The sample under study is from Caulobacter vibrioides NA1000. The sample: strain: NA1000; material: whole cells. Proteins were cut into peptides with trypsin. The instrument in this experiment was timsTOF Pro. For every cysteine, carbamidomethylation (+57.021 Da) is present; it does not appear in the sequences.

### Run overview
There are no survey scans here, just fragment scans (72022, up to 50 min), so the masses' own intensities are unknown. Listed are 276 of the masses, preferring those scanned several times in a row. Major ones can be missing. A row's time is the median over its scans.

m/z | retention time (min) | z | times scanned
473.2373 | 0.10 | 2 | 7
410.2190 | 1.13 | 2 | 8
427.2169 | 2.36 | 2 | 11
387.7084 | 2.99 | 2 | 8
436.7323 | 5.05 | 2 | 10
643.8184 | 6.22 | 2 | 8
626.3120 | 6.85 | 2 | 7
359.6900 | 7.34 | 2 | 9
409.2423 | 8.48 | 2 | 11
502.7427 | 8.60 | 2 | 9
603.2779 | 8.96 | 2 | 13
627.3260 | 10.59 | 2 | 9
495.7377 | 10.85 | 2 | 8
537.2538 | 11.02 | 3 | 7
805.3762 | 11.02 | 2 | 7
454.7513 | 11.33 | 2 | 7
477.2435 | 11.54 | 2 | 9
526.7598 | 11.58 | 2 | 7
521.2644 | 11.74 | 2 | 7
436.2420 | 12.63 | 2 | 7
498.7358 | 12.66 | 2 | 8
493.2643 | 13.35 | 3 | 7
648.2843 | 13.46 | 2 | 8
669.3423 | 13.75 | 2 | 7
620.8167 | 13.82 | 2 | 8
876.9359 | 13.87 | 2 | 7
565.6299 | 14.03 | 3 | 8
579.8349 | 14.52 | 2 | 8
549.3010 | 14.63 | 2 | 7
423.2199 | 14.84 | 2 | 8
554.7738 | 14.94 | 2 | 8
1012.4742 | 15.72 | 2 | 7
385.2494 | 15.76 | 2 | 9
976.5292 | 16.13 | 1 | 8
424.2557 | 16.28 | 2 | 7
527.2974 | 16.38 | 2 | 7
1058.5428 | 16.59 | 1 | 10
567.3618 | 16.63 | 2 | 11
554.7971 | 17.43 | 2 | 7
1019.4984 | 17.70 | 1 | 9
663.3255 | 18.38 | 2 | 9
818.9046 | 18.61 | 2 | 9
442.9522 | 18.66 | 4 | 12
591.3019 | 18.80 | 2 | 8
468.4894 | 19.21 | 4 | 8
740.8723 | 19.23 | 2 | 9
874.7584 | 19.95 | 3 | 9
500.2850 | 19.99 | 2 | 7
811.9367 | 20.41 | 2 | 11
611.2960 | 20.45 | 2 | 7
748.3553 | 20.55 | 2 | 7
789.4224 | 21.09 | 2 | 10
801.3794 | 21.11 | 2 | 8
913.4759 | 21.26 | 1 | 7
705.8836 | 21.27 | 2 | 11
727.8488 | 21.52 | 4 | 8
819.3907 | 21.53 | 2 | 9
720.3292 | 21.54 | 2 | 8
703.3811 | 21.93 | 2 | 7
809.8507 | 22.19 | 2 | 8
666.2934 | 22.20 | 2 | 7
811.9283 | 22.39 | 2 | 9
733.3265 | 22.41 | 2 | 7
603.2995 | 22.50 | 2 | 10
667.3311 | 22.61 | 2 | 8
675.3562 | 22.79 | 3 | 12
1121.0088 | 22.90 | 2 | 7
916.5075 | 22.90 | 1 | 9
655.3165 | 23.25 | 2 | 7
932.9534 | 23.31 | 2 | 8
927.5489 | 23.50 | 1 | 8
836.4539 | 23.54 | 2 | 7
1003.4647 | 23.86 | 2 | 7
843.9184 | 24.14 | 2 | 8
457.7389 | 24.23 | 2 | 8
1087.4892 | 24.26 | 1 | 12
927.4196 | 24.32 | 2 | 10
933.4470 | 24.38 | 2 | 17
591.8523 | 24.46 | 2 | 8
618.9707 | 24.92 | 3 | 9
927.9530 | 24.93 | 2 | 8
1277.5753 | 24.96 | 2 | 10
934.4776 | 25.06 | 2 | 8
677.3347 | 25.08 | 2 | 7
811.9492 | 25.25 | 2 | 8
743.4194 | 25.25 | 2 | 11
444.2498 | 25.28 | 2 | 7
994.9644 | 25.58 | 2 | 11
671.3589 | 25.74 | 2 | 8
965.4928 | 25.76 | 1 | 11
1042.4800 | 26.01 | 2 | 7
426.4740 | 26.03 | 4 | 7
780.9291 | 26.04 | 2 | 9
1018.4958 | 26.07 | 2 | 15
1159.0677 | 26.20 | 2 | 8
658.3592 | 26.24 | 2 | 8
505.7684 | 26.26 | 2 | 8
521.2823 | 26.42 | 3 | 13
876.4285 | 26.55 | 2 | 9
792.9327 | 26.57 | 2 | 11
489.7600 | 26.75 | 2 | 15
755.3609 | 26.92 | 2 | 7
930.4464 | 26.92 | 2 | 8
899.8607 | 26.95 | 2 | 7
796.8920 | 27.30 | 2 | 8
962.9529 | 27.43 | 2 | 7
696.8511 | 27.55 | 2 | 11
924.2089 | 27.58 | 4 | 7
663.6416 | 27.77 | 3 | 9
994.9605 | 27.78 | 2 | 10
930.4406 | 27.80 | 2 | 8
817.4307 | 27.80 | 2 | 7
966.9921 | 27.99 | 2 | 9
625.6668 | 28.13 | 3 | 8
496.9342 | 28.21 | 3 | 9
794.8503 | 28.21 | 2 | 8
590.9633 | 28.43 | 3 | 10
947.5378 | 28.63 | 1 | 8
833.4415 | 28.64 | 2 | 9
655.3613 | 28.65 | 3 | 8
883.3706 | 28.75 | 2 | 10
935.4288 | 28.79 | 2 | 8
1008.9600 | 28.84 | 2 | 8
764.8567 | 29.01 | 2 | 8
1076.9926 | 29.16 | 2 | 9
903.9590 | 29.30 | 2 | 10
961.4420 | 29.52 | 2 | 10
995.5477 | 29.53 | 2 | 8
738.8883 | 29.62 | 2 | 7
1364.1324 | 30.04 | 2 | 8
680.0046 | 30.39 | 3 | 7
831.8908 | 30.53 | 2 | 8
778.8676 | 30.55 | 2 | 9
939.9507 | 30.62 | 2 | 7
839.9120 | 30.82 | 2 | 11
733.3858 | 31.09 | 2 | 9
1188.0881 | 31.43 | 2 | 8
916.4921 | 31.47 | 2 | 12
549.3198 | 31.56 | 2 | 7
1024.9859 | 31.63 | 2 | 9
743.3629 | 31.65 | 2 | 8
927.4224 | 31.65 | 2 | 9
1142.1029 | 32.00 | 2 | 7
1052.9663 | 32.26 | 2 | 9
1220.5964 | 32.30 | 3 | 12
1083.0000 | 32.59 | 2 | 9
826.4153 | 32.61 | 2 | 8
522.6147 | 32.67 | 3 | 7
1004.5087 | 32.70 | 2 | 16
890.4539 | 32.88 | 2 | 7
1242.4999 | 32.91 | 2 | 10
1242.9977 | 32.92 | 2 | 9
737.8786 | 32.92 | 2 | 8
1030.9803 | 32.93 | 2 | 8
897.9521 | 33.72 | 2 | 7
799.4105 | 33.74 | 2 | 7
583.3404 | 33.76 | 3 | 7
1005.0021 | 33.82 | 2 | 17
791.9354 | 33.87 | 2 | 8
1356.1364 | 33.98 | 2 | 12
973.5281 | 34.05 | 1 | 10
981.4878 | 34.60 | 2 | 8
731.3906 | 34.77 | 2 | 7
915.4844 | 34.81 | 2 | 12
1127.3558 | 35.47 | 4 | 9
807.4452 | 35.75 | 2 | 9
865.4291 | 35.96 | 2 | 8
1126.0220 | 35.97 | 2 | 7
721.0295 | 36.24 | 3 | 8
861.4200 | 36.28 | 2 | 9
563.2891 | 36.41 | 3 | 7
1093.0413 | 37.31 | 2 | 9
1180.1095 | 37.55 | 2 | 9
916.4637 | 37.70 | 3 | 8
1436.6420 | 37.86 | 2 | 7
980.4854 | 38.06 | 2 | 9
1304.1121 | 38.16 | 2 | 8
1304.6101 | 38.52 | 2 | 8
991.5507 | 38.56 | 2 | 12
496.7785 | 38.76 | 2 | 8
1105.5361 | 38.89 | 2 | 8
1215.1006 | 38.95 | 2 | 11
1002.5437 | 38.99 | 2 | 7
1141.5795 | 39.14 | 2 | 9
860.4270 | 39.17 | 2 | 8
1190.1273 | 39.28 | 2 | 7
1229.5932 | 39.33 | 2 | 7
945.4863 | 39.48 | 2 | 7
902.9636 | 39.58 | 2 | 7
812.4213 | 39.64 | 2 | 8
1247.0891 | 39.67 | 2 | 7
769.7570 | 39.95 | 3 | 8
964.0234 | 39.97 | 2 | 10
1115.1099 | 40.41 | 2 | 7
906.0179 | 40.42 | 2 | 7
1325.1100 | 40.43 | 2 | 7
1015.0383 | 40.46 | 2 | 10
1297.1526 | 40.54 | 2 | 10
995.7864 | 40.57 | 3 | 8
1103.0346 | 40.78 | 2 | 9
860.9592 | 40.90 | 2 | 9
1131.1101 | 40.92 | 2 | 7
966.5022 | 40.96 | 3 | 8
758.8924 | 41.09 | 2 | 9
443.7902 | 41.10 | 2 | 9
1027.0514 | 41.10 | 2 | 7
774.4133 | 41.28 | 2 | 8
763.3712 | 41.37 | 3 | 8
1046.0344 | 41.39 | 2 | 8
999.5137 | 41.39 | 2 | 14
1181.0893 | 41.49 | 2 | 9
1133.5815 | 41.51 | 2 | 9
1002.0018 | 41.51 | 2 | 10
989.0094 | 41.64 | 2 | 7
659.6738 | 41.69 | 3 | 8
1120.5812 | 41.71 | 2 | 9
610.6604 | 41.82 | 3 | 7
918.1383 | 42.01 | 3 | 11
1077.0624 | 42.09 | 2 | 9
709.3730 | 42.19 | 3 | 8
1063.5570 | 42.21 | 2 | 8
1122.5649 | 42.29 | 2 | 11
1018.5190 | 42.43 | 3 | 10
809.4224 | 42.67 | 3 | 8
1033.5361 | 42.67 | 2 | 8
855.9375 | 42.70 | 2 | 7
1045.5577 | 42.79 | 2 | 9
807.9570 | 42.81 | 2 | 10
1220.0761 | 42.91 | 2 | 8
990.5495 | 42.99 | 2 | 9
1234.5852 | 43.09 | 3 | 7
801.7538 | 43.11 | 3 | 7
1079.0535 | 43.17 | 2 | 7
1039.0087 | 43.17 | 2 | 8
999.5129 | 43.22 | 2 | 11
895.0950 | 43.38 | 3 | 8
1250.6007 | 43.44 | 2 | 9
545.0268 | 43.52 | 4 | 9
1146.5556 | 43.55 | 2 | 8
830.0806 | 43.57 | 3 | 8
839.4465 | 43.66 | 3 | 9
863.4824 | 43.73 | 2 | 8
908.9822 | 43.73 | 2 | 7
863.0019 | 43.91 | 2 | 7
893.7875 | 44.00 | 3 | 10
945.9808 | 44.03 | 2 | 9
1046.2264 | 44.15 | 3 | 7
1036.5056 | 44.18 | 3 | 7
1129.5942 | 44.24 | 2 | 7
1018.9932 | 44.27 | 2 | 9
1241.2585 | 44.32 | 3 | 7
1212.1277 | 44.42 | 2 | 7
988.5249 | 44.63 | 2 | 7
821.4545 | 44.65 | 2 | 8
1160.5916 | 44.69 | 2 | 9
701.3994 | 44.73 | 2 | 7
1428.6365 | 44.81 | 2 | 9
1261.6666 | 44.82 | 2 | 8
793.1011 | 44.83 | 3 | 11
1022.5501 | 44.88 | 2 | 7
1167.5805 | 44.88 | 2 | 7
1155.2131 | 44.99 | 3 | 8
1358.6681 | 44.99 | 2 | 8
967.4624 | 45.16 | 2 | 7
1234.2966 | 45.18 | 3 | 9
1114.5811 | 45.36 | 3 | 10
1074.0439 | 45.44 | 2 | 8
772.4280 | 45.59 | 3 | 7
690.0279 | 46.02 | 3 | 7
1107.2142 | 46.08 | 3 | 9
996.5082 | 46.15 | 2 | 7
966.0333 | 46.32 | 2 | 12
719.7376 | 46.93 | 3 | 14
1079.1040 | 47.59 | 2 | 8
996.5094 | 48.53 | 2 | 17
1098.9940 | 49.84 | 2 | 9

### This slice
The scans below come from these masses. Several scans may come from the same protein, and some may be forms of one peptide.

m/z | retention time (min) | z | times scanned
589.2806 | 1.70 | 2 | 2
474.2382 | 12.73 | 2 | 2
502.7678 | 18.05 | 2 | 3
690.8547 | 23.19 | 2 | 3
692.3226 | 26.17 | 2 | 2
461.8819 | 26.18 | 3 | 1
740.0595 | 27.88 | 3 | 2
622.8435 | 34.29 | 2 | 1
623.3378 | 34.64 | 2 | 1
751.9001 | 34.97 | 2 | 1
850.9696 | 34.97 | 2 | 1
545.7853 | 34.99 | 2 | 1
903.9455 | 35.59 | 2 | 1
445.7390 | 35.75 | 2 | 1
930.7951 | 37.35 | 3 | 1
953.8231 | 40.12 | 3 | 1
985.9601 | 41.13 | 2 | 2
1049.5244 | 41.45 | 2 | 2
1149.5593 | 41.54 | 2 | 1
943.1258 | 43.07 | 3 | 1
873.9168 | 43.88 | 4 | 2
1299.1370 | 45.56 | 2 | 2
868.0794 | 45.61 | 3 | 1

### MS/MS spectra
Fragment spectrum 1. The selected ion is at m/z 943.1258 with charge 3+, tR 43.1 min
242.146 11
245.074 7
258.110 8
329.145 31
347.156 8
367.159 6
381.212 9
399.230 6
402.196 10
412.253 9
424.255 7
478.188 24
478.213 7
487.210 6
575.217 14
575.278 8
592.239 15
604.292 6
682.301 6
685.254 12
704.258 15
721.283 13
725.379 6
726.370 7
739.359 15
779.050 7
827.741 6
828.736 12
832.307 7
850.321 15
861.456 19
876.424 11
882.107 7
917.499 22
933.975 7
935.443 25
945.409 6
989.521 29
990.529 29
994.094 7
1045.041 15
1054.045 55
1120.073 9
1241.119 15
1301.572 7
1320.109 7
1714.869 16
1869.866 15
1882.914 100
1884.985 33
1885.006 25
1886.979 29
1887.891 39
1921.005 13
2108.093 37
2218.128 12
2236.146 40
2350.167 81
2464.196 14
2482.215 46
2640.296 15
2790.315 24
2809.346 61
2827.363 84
Best hit: STSAMNEEGSLGAIVDLQAGRPFDFSK 0.90
Protein: TonB-dependent receptor (CCNA_00451, A0A0H3C3S0)
Marked peaks:
258.110: b3-18
329.145: b4-18
347.156: b4
381.212: y3
575.217: b6-17
592.239: b6
704.258: b7-17
721.283: b7
832.307: b8-18
850.321: b8
917.499: y17^2+
989.521: y19^2+
1045.041: y20-18^2+
1054.045: y20^2+
1241.119: y23^2+
1921.005: y18
2218.128: y21-18
2236.146: y21
2350.167: y22
2464.196: y23-17
2827.363: prec

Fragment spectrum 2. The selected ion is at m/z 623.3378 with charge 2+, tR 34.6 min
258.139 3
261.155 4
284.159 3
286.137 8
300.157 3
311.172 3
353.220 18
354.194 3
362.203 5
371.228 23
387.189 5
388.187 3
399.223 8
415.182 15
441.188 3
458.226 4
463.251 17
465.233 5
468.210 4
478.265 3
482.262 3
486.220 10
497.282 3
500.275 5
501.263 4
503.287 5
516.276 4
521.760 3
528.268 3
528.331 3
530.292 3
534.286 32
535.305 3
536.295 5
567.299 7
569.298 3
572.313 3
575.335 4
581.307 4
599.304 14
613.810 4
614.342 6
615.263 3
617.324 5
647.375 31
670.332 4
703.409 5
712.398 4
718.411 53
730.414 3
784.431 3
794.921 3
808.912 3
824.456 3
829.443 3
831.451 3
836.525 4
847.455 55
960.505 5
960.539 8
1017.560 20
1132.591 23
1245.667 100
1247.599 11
Best hit: LN[Deamidated]GLEALATTGGK 0.99
Protein: TonB-dependent receptor (CCNA_00451, A0A0H3C3S0)
Marked peaks:
261.155: y3
286.137: b3
300.157: GLE internal
362.203: y4
371.228: a4
399.223: b4
415.182: N[Deamidated]GLE internal
463.251: y5
500.275: y11-18^2+
516.276: y6-18
528.268: b5
534.286: y6
599.304: b6
614.342: prec-18^2+
647.375: y7
712.398: b7
718.411: y8
829.443: y9-18
847.455: y9
960.539: y10
1017.560: y11
1132.591: y12
1245.667: prec

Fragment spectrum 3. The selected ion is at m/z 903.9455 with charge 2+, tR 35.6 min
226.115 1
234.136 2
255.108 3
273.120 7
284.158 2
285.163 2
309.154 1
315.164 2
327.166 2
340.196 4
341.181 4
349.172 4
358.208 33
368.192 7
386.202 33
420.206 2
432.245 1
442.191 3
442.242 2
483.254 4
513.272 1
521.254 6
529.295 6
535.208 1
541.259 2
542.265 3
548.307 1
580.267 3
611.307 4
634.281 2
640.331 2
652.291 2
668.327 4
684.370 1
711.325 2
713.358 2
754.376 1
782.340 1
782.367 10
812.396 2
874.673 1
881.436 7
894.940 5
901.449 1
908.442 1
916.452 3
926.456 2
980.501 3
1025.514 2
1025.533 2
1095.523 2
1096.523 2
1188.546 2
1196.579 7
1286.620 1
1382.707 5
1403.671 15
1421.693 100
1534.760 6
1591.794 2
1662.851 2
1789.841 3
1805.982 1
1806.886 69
Best hit: SGAGLPQTDVVNFTADSK 0.99
Protein: TonB-dependent receptor (CCNA_00451, A0A0H3C3S0)
Marked peaks:
255.108: b4-18
273.120: b4
309.154: PQT-18 internal
327.166: PQT internal
349.172: y3
358.208: a5
368.192: b5-18
386.202: b5
420.206: y4
442.191: PQTD internal
483.254: b6
521.254: y5
541.259: PQTDV internal
611.307: b7
640.331: PQTDVV internal
668.327: y6
782.367: y7
881.436: y8
894.940: prec-18^2+
908.442: b10-18
926.456: b10
980.501: y9
1025.533: b11
1095.523: y10
1096.523: y10 iso1
1196.579: y11
1286.620: b13
1403.671: y13-18
1421.693: y13
1534.760: y14
1591.794: y15
1662.851: y16
1806.886: prec

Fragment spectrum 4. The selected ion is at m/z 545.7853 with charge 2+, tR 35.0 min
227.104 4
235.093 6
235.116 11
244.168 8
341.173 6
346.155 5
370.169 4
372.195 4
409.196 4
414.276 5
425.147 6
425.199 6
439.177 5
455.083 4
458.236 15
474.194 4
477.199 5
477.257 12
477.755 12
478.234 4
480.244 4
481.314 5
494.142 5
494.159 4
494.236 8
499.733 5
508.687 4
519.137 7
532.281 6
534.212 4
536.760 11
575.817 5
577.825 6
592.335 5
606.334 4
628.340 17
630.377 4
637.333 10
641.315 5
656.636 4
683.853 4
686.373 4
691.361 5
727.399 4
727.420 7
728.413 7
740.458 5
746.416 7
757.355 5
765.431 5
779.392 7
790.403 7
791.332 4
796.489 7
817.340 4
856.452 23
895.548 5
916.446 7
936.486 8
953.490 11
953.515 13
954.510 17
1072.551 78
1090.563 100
Best hit: HPEVAVAPDR 0.99
Protein: TolB protein (CCNA_00115, A0A0H3C2S9)
Marked peaks:
235.116: b2
346.155: b3-18
370.169: y3-17
458.236: y4
477.257: y9^2+
477.755: y9^2+ iso1
628.340: y6
686.373: b7-18
727.420: y7
856.452: y8
916.446: b9
936.486: y9-17
953.515: y9
1090.563: prec

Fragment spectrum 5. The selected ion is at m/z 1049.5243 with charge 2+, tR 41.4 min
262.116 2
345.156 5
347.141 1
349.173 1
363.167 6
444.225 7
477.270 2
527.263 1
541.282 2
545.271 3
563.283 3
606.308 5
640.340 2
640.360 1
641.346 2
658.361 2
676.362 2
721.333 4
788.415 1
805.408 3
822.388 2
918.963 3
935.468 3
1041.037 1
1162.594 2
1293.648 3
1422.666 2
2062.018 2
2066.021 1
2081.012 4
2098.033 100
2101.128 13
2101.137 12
Best hit: NFTVTLEMINLTDEKDSK 0.99
Protein: TonB-dependent receptor (CCNA_00451, A0A0H3C3S0)
Marked peaks:
262.116: b2
345.156: b3-18
349.173: y3
363.167: b3
444.225: b4-18
477.270: y4
545.271: b5-18
563.283: b5
606.308: y5
658.361: b6-18
676.362: b6
721.333: y6
805.408: b7
822.388: y7
918.963: y16^2+
935.468: y8
1162.594: y10
1293.648: y11
1422.666: y12
2098.033: prec

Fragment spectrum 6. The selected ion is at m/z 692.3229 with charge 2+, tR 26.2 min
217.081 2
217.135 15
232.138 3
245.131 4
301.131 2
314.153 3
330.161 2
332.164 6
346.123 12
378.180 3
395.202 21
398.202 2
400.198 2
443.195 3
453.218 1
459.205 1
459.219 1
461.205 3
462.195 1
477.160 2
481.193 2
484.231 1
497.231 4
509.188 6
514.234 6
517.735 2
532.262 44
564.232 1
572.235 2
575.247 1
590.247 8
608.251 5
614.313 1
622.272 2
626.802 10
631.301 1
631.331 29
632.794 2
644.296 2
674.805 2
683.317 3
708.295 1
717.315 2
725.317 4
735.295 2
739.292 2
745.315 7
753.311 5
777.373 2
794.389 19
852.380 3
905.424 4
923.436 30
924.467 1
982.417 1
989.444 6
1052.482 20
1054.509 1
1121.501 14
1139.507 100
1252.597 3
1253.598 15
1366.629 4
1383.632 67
Best hit: MISEEYVHYGR 0.99
Protein: TonB-dependent receptor (CCNA_00451, A0A0H3C3S0)
Marked peaks:
217.081: SE internal
217.135: a2
232.138: y2
245.131: b2
301.131: HY internal
314.153: b3-18
332.164: b3
346.123: SEE internal
378.180: y3-17
395.202: y3
400.198: YVH internal
443.195: b4-18
453.218: y7-18^2+
459.205: ISEE internal
461.205: b4
509.188: SEEY internal
517.735: y8-18^2+
532.262: y4
572.235: b5-18
590.247: b5
626.802: y10^2+
631.331: y5
683.317: prec-18^2+
725.317: a6
735.295: b6-18
753.311: b6
777.373: y6-17
794.389: y6
852.380: b7
905.424: y7-18
923.436: y7
989.444: b8
1052.482: y8
1121.501: y9-18
1139.507: y9
1252.597: y10
1383.632: prec

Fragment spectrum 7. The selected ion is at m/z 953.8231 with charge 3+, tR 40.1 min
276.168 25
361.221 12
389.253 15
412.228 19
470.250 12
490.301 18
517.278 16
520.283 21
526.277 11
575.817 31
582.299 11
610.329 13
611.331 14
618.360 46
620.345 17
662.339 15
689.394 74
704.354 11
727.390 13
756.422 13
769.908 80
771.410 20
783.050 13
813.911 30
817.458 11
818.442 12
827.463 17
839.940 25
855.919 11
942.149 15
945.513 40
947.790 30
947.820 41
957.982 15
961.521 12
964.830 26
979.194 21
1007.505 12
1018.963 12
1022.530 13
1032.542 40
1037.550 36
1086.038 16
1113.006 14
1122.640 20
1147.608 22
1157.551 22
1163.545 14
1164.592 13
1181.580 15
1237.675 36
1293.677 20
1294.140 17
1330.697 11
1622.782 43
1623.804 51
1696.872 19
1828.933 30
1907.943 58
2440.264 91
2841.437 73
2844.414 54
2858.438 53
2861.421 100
Best hit: VMTRPQLPNLSPGFSAMSQQAQTLTR 0.99
Protein: TonB-dependent receptor (CCNA_00451, A0A0H3C3S0)
Marked peaks:
276.168: y2
389.253: y3
470.250: b4-18
490.301: y4
575.817: b10^2+
582.299: y10^2+
610.329: b11-18^2+
618.360: y5
689.394: y6
769.908: b14^2+
817.458: y7
839.940: b16-18^2+
945.513: y8
947.820: prec-18^3+
957.982: b18^2+
1032.542: y9
1037.550: b9
1086.038: b20^2+
1237.675: b11
1622.782: y15
1696.872: b16

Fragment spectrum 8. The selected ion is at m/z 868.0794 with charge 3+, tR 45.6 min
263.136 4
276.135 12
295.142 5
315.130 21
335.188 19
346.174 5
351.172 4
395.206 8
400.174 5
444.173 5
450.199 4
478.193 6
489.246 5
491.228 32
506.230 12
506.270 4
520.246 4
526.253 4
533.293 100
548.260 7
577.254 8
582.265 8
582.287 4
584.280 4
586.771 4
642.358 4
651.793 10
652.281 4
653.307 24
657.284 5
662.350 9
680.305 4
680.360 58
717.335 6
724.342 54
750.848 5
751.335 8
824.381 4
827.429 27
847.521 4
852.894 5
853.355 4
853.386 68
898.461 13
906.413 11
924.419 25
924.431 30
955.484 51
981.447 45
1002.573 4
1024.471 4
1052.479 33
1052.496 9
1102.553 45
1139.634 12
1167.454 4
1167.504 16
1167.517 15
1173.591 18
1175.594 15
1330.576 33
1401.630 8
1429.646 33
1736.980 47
Best hit: HLAMEAAEAGADYVAFGAFFPTSTK 0.99
Protein: Thiamine-phosphate synthase (thiE, A0A0H3CD41)
Marked peaks:
276.135: AFG internal
295.142: FF internal
315.130: AGAD internal
335.188: y3
346.174: FPT internal
491.228: b10^2+
533.293: y5
582.265: b5
653.307: b6
662.350: y6-18
680.360: y6
724.342: b7
750.848: b15^2+
824.381: b16^2+
827.429: y7
852.894: b17^2+
853.386: b8
898.461: y8
906.413: b9-18
924.419: b9
955.484: y9
981.447: b10
1052.479: b11
1102.553: y10
1167.504: b12
1173.591: y11
1330.576: b13
1429.646: b14

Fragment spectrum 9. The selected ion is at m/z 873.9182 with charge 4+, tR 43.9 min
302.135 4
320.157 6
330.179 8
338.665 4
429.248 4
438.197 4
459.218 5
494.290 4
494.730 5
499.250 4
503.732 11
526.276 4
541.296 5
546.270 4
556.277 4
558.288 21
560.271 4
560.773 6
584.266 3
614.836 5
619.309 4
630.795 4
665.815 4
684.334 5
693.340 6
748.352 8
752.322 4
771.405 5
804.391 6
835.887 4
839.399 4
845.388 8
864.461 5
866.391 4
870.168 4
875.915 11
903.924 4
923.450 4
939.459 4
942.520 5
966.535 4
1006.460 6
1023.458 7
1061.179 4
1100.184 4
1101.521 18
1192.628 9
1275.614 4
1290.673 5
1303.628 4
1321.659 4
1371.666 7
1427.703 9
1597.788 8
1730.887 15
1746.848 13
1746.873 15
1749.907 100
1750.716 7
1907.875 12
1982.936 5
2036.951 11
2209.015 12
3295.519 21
Best hit: QVHWSMGPTLFTAETEALYASAPAADGAGKDDGK 0.90
Protein: TolB protein (CCNA_00115, A0A0H3C2S9)
Marked peaks:
302.135: y3-17
320.157: FTA internal
503.732: b9-18^2+
560.271: b10-18^2+
560.773: b10-17^2+
619.309: y6
665.815: y15^2+
684.334: b12-18^2+
693.340: b12^2+
752.322: b6-17
839.399: y18^2+
903.924: y19^2+
1006.460: b9-18
1101.521: y12
1907.875: y20
1982.936: b18-17
2036.951: y21
2209.015: y23

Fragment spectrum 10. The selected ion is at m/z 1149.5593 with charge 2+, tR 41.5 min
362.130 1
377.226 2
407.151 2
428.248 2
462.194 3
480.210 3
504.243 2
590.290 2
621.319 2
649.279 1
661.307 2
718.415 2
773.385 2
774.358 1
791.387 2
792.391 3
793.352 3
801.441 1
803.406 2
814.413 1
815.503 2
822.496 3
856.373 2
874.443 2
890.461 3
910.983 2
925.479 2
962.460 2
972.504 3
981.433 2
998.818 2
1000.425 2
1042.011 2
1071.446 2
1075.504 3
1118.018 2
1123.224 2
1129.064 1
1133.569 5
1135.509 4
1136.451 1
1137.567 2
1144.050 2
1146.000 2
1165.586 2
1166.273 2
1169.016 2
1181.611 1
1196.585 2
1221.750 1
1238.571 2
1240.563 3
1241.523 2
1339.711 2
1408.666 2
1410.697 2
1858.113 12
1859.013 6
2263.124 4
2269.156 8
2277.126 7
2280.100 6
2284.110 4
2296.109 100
Best hit: TNYTPTLVVAYGGPAGDPYWR 0.90
Protein: TolB protein (CCNA_00115, A0A0H3C2S9)
Marked peaks:
362.130: b3-17
462.194: b4-18
480.210: b4
621.319: y4
773.385: b7-18
774.358: b7-17
791.387: b7
793.352: y6
890.461: b8
972.504: b9-17
1042.011: y19^2+
1075.504: y10
1238.571: y11
1408.666: y13

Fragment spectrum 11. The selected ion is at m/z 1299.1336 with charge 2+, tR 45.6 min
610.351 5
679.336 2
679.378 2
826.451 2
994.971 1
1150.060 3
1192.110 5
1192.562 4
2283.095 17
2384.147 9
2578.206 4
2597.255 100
Best hit: NVTPGPIFEYAQDSNTALFDIER 0.60
Protein: TolB protein (CCNA_00115, A0A0H3C2S9), if the peptide is right
Marked peaks:
679.336: y5
679.378: b7
826.451: b8
1192.562: y21^2+
2283.095: y20
2384.147: y21
2597.255: prec

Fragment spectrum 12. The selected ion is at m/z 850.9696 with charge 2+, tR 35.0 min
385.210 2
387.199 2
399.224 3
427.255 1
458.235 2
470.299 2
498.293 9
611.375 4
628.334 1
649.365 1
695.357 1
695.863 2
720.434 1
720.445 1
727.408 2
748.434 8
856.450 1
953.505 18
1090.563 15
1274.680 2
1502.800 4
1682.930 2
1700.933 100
Relative to scan 4, this peptide measures about 610.37 Da heavier. Shared peaks include scan 4's y4, y6, y7, y8 and y9.
Best hit: VVIDAIHPEVAVAPDR 0.99
Protein: TolB protein (CCNA_00115, A0A0H3C2S9)
Marked peaks:
387.199: y3
399.224: VIDA internal
427.255: b4
458.235: y4
470.299: a5
498.293: b5
611.375: b6
628.334: y6
695.357: y13^2+
695.863: y13^2+ iso1
720.434: a7
727.408: y7
748.434: b7
856.450: y8
953.505: y9
1090.563: y10
1274.680: y12
1502.800: y14
1700.933: prec

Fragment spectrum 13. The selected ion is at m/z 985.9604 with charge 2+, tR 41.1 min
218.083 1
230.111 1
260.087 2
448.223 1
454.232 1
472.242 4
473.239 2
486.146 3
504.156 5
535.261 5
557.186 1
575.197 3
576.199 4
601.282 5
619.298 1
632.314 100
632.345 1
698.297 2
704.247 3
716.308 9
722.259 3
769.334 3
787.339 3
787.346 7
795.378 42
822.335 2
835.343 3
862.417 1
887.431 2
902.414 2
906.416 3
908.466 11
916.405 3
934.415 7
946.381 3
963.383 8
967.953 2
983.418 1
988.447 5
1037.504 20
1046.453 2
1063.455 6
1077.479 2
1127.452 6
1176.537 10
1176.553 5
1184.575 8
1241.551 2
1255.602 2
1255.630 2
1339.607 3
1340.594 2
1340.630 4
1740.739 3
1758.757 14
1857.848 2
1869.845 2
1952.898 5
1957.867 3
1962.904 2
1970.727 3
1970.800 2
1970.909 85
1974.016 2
Best hit: LVSGDEDAFELYPSWSR 0.99
Protein: TolB protein (CCNA_00115, A0A0H3C2S9)
Marked peaks:
260.087: SGD internal
454.232: b5-18
472.242: b5
535.261: y4
601.282: b6
619.298: y10-18^2+
632.314: y5
698.297: b7-18
716.308: b7
769.334: b8-18
787.346: b8
795.378: y6
906.416: a9
908.466: y7
916.405: b9-18
934.415: b9
1037.504: y8
1063.455: b10
1176.537: b11
1184.575: y9
1255.602: y10
1339.607: b12
1740.739: y15-18
1758.757: y15
1970.909: prec

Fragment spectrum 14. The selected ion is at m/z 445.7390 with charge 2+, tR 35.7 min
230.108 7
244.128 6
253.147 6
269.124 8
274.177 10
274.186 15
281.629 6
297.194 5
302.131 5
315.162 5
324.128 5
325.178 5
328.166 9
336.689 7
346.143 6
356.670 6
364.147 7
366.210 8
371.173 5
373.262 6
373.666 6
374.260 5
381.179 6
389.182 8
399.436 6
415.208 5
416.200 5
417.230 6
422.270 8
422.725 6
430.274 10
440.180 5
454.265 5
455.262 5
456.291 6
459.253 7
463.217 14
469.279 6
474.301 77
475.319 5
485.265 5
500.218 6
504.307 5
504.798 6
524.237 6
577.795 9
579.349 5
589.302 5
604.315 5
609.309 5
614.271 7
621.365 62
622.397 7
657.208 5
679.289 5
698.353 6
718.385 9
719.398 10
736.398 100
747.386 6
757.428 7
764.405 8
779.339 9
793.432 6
Best hit: GPDFTVVR 0.99
Protein: TonB-dependent receptor (CCNA_00451, A0A0H3C3S0)
Marked peaks:
274.186: y2
364.147: DFT internal
373.262: y3
417.230: y7^2+
456.291: y4-18
463.217: DFTV internal
474.301: y4
500.218: b5-18
621.365: y5
698.353: b7-18
718.385: y6-18
736.398: y6

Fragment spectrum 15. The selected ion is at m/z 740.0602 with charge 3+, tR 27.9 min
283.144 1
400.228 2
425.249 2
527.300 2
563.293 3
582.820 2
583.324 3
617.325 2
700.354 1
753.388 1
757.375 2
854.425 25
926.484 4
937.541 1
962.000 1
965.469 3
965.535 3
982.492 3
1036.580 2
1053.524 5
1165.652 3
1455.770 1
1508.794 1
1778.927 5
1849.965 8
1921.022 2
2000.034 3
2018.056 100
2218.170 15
Best hit: TVPAAGGVGKDVIAQPGHYGAPR 0.99
Protein: TolB protein (CCNA_00115, A0A0H3C2S9)
Marked peaks:
400.228: y4
563.293: y5
583.324: b13^2+
700.354: y6
757.375: y7
854.425: y8
965.469: y9-17
982.492: y9
1053.524: y10
1165.652: b13
1508.794: y14
1778.927: y18
1849.965: y19
1921.022: y20
2000.034: y21-18
2018.056: y21
2218.170: prec

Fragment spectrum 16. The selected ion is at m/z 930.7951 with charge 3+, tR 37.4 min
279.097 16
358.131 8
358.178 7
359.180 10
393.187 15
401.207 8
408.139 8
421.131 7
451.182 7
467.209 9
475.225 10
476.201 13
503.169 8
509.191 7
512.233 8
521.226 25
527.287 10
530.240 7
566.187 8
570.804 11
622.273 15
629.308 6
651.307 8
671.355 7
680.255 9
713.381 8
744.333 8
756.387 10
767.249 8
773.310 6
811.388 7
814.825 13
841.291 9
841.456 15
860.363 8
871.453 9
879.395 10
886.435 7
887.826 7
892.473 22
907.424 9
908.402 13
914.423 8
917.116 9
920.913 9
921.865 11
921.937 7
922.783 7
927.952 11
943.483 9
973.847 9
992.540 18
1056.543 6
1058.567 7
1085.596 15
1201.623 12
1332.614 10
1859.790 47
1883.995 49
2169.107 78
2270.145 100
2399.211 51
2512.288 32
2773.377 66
Best hit: YDLETGEVTTAVSGLGGSVRPTPSPDGK 0.90
Protein: TolB protein (CCNA_00115, A0A0H3C2S9)
Marked peaks:
279.097: b2
521.226: b4
527.287: y10^2+
570.804: y11^2+
622.273: b5
756.387: y16^2+
841.456: y18^2+
1056.543: y22^2+
1883.995: y20
2169.107: y23
2270.145: y24
2399.211: y25
2512.288: y26

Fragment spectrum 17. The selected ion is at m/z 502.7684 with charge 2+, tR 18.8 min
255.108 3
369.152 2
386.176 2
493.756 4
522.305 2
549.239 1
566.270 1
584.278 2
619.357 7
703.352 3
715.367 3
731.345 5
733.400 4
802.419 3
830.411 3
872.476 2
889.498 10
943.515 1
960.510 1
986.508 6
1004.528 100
Best hit: DRNPTFVR 0.99
Protein: Polyferredoxin protein fixG (fixG, A0A0H3C861)
Marked peaks:
255.108: b2-17
369.152: b3-17
386.176: b3
493.756: prec-18^2+
522.305: y4
566.270: b5-18
584.278: b5
619.357: y5
703.352: a6
731.345: b6
733.400: y6
802.419: a7
830.411: b7
872.476: y7-17
889.498: y7
1004.528: prec

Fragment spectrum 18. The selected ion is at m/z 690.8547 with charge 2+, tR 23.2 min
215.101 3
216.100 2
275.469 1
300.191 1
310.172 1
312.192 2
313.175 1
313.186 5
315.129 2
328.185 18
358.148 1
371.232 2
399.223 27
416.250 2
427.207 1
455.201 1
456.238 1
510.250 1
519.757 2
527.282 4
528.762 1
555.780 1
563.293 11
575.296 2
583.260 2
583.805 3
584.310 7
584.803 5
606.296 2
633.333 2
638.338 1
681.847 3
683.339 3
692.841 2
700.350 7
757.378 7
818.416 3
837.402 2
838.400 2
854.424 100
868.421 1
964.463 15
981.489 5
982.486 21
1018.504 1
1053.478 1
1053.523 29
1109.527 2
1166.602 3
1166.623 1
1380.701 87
Relative to scan 15, this peptide measures about 837.46 Da lighter. Recurring here: scan 15's y5, y6, y7, y8, y9 and y10. Shifted by that mass: that scan's b13 to 328.185 (b3 here).
Best hit: DVIAQPGHYGAPR 0.99
Protein: TolB protein (CCNA_00115, A0A0H3C2S9)
Marked peaks:
215.101: b2
300.191: a3
310.172: b3-18
313.186: IAQ internal
328.185: b3
358.148: GHY internal
399.223: b4
455.201: PGHY internal
510.250: b5-17
519.757: b10^2+
527.282: b5
563.293: y5
575.296: y11-17^2+
583.260: PGHYGA internal
583.805: y11^2+
633.333: y12^2+
681.847: prec-18^2+
700.350: y6
757.378: y7
818.416: b8
837.402: y8-17
854.424: y8
964.463: b9-17
981.489: b9
982.486: y9
1053.523: y10
1109.527: b11
1166.602: y11
1380.701: prec

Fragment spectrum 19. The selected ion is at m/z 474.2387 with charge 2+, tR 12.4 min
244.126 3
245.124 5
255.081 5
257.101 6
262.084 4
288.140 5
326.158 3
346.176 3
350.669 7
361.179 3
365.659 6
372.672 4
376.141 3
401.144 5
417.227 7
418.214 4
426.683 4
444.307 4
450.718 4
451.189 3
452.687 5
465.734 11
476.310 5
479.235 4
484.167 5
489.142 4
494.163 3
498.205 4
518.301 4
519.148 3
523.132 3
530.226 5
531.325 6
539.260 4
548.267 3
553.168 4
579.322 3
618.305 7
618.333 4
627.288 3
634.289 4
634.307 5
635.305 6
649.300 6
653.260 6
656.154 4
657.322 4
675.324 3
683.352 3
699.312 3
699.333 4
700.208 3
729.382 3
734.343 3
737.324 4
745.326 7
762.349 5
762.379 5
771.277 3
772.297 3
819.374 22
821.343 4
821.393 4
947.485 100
Best hit: KGQSWEGR 0.98
Protein: Polyferredoxin protein fixG (fixG, A0A0H3C861)
Marked peaks:
361.179: y3
372.672: y6-18^2+
465.734: prec-17^2+
530.226: y4-17
634.289: y5
699.312: b6-17
745.326: y6-17
762.349: y6
819.374: y7

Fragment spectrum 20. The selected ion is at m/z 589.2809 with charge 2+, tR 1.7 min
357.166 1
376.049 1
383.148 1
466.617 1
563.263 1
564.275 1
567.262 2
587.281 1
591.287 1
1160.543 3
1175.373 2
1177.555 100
Best hit: AQREEGSSTGR 0.60
Protein: TonB-dependent receptor (CCNA_00451, A0A0H3C3S0), if the peptide is right
Marked peaks:
564.275: y6
1177.555: prec

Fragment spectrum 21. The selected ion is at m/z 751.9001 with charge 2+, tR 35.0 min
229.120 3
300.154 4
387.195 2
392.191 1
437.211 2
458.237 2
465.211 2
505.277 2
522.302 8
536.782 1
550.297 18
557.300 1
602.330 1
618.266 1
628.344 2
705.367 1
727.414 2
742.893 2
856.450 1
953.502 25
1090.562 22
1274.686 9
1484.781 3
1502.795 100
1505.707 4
Relative to scan 12, this peptide measures about 198.14 Da lighter. The peaks in common include that scan's y3, y4, y6, y7, y8, y9, y10 and y12. Shifted by that mass: that scan's b4 to 229.120 (b2 here), b5 to 300.154 (b3 here), b7 to 550.297 (b5 here).
Best hit: IDAIHPEVAVAPDR 0.99
Protein: TolB protein (CCNA_00115, A0A0H3C2S9)
Marked peaks:
229.120: b2
300.154: b3
387.195: y3
437.211: DAIH internal
458.237: y4
522.302: a5
536.782: y10-18^2+
550.297: b5
557.300: y5
602.330: y11^2+
628.344: y6
727.414: y7
742.893: prec-18^2+
856.450: y8
953.502: y9
1090.562: y10
1274.686: y12
1502.795: prec

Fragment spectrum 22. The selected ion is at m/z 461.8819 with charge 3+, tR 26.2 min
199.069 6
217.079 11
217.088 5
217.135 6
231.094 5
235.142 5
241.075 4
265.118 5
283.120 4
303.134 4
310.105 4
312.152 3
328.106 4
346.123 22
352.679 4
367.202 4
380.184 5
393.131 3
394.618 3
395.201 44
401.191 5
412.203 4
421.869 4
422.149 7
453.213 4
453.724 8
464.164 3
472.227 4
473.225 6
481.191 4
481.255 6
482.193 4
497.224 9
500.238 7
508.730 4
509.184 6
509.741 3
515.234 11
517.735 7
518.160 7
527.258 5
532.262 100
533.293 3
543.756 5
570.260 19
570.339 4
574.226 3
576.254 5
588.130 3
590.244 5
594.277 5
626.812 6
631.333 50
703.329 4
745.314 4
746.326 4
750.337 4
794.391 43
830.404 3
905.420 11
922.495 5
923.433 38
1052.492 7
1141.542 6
The same neutral mass as scan 6, at another charge and at about the same time. Shared peaks include that scan's b5, y3, y4, y5, y6, y7, y8 and y10^2+.
Best hit: MISEEYVHYGR 0.99
Protein: TonB-dependent receptor (CCNA_00451, A0A0H3C3S0)
Marked peaks:
217.135: a2
346.123: SEE internal
395.201: y3
453.213: y7-18^2+
509.184: SEEY internal
515.234: y4-17
517.735: y8-18^2+
532.262: y4
570.260: y9^2+
590.244: b5
626.812: y10^2+
631.333: y5
794.391: y6
905.420: y7-18
923.433: y7
1052.492: y8

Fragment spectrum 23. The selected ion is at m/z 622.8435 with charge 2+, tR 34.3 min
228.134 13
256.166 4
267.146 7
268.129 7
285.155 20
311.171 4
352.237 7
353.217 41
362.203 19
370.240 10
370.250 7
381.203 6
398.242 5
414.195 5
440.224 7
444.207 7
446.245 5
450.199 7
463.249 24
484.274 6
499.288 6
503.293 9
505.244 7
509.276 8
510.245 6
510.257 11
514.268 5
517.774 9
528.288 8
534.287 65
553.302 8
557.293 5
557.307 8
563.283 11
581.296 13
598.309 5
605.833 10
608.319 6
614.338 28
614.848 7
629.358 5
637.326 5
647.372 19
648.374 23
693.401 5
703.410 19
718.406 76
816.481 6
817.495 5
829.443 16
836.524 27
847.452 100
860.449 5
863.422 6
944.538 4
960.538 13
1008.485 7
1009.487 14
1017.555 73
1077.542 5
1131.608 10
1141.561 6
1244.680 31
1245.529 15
Compared with scan 2, this peptide measures about 0.99 Da lighter. The peaks in common include scan 2's y4, y5, y6, y7, y8, y9, y10 and y11. Moved by the same mass: that scan's b3 to 285.155, b4 to 398.242, b6 to 598.309, y12 to 1131.608.
Best hit: LNGLEALATTGGK 0.99
Protein: TonB-dependent receptor (CCNA_00451, A0A0H3C3S0)
Marked peaks:
228.134: b2
256.166: ALA internal
267.146: b3-18
268.129: b3-17
285.155: b3
362.203: y4
398.242: b4
414.195: NGLE internal
463.249: y5
509.276: y11^2+
510.257: b5-17
534.287: y6
557.293: y12-18^2+
581.296: b6-17
598.309: b6
614.338: prec-17^2+
629.358: y7-18
647.372: y7
693.401: b7-18
718.406: y8
829.443: y9-18
847.452: y9
960.538: y10
1017.555: y11
1131.608: y12
1244.680: prec

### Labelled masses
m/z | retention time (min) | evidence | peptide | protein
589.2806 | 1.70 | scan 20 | AQREEGSSTGR (uncertain) | TonB-dependent receptor (A0A0H3C3S0), if the peptide is right
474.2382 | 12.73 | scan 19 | KGQSWEGR | fixG
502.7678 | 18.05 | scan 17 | DRNPTFVR | fixG
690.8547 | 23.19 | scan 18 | DVIAQPGHYGAPR | TolB protein (A0A0H3C2S9)
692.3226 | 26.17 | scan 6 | MISEEYVHYGR | TonB-dependent receptor (A0A0H3C3S0)
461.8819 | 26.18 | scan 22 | MISEEYVHYGR | TonB-dependent receptor (A0A0H3C3S0)
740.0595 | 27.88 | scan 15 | TVPAAGGVGKDVIAQPGHYGAPR | TolB protein (A0A0H3C2S9)
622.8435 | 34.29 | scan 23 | LNGLEALATTGGK | TonB-dependent receptor (A0A0H3C3S0)
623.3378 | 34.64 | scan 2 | LN[Deamidated]GLEALATTGGK | TonB-dependent receptor (A0A0H3C3S0)
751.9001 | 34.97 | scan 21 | IDAIHPEVAVAPDR | TolB protein (A0A0H3C2S9)
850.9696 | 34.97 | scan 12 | VVIDAIHPEVAVAPDR | TolB protein (A0A0H3C2S9)
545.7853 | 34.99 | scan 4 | HPEVAVAPDR | TolB protein (A0A0H3C2S9)
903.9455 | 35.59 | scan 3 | SGAGLPQTDVVNFTADSK | TonB-dependent receptor (A0A0H3C3S0)
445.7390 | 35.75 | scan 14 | GPDFTVVR | TonB-dependent receptor (A0A0H3C3S0)
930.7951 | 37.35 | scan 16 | YDLETGEVTTAVSGLGGSVRPTPSPDGK | TolB protein (A0A0H3C2S9)
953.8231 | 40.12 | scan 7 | VMTRPQLPNLSPGFSAMSQQAQTLTR | TonB-dependent receptor (A0A0H3C3S0)
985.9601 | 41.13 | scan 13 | LVSGDEDAFELYPSWSR | TolB protein (A0A0H3C2S9)
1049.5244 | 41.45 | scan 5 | NFTVTLEMINLTDEKDSK | TonB-dependent receptor (A0A0H3C3S0)
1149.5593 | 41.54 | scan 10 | TNYTPTLVVAYGGPAGDPYWR | TolB protein (A0A0H3C2S9)
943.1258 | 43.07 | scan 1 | STSAMNEEGSLGAIVDLQAGRPFDFSK | TonB-dependent receptor (A0A0H3C3S0)
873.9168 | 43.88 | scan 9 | QVHWSMGPTLFTAETEALYASAPAADGAGKDDGK | TolB protein (A0A0H3C2S9)
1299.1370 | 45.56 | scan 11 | NVTPGPIFEYAQDSNTALFDIER (uncertain) | TolB protein (A0A0H3C2S9), if the peptide is right
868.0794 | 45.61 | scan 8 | HLAMEAAEAGADYVAFGAFFPTSTK | thiE

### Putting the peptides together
- Scans 1, 2, 3, 5, 6, 7, 14, 22 and 23: 7 peptides of TonB-dependent receptor (CCNA_00451, A0A0H3C3S0). These scans cover residues 114-134, 164-190, 374-391, 737-762, 969-986 and 993-1003 of its 1013 residues. Scan 20 may belong here too.
- Scans 4, 9, 10, 12, 13, 15, 16, 18 and 21: 9 peptides of TolB protein (CCNA_00115, A0A0H3C2S9). These scans cover residues 247-274, 361-376, 415-431, 451-473, 624-657 and 908-928 of its 1109 residues. Scan 11 may belong here too.
- Scans 17 and 19: 2 peptides of Polyferredoxin protein fixG (fixG, A0A0H3C861). These scans cover residues 273-280 and 388-395 of its 496 residues.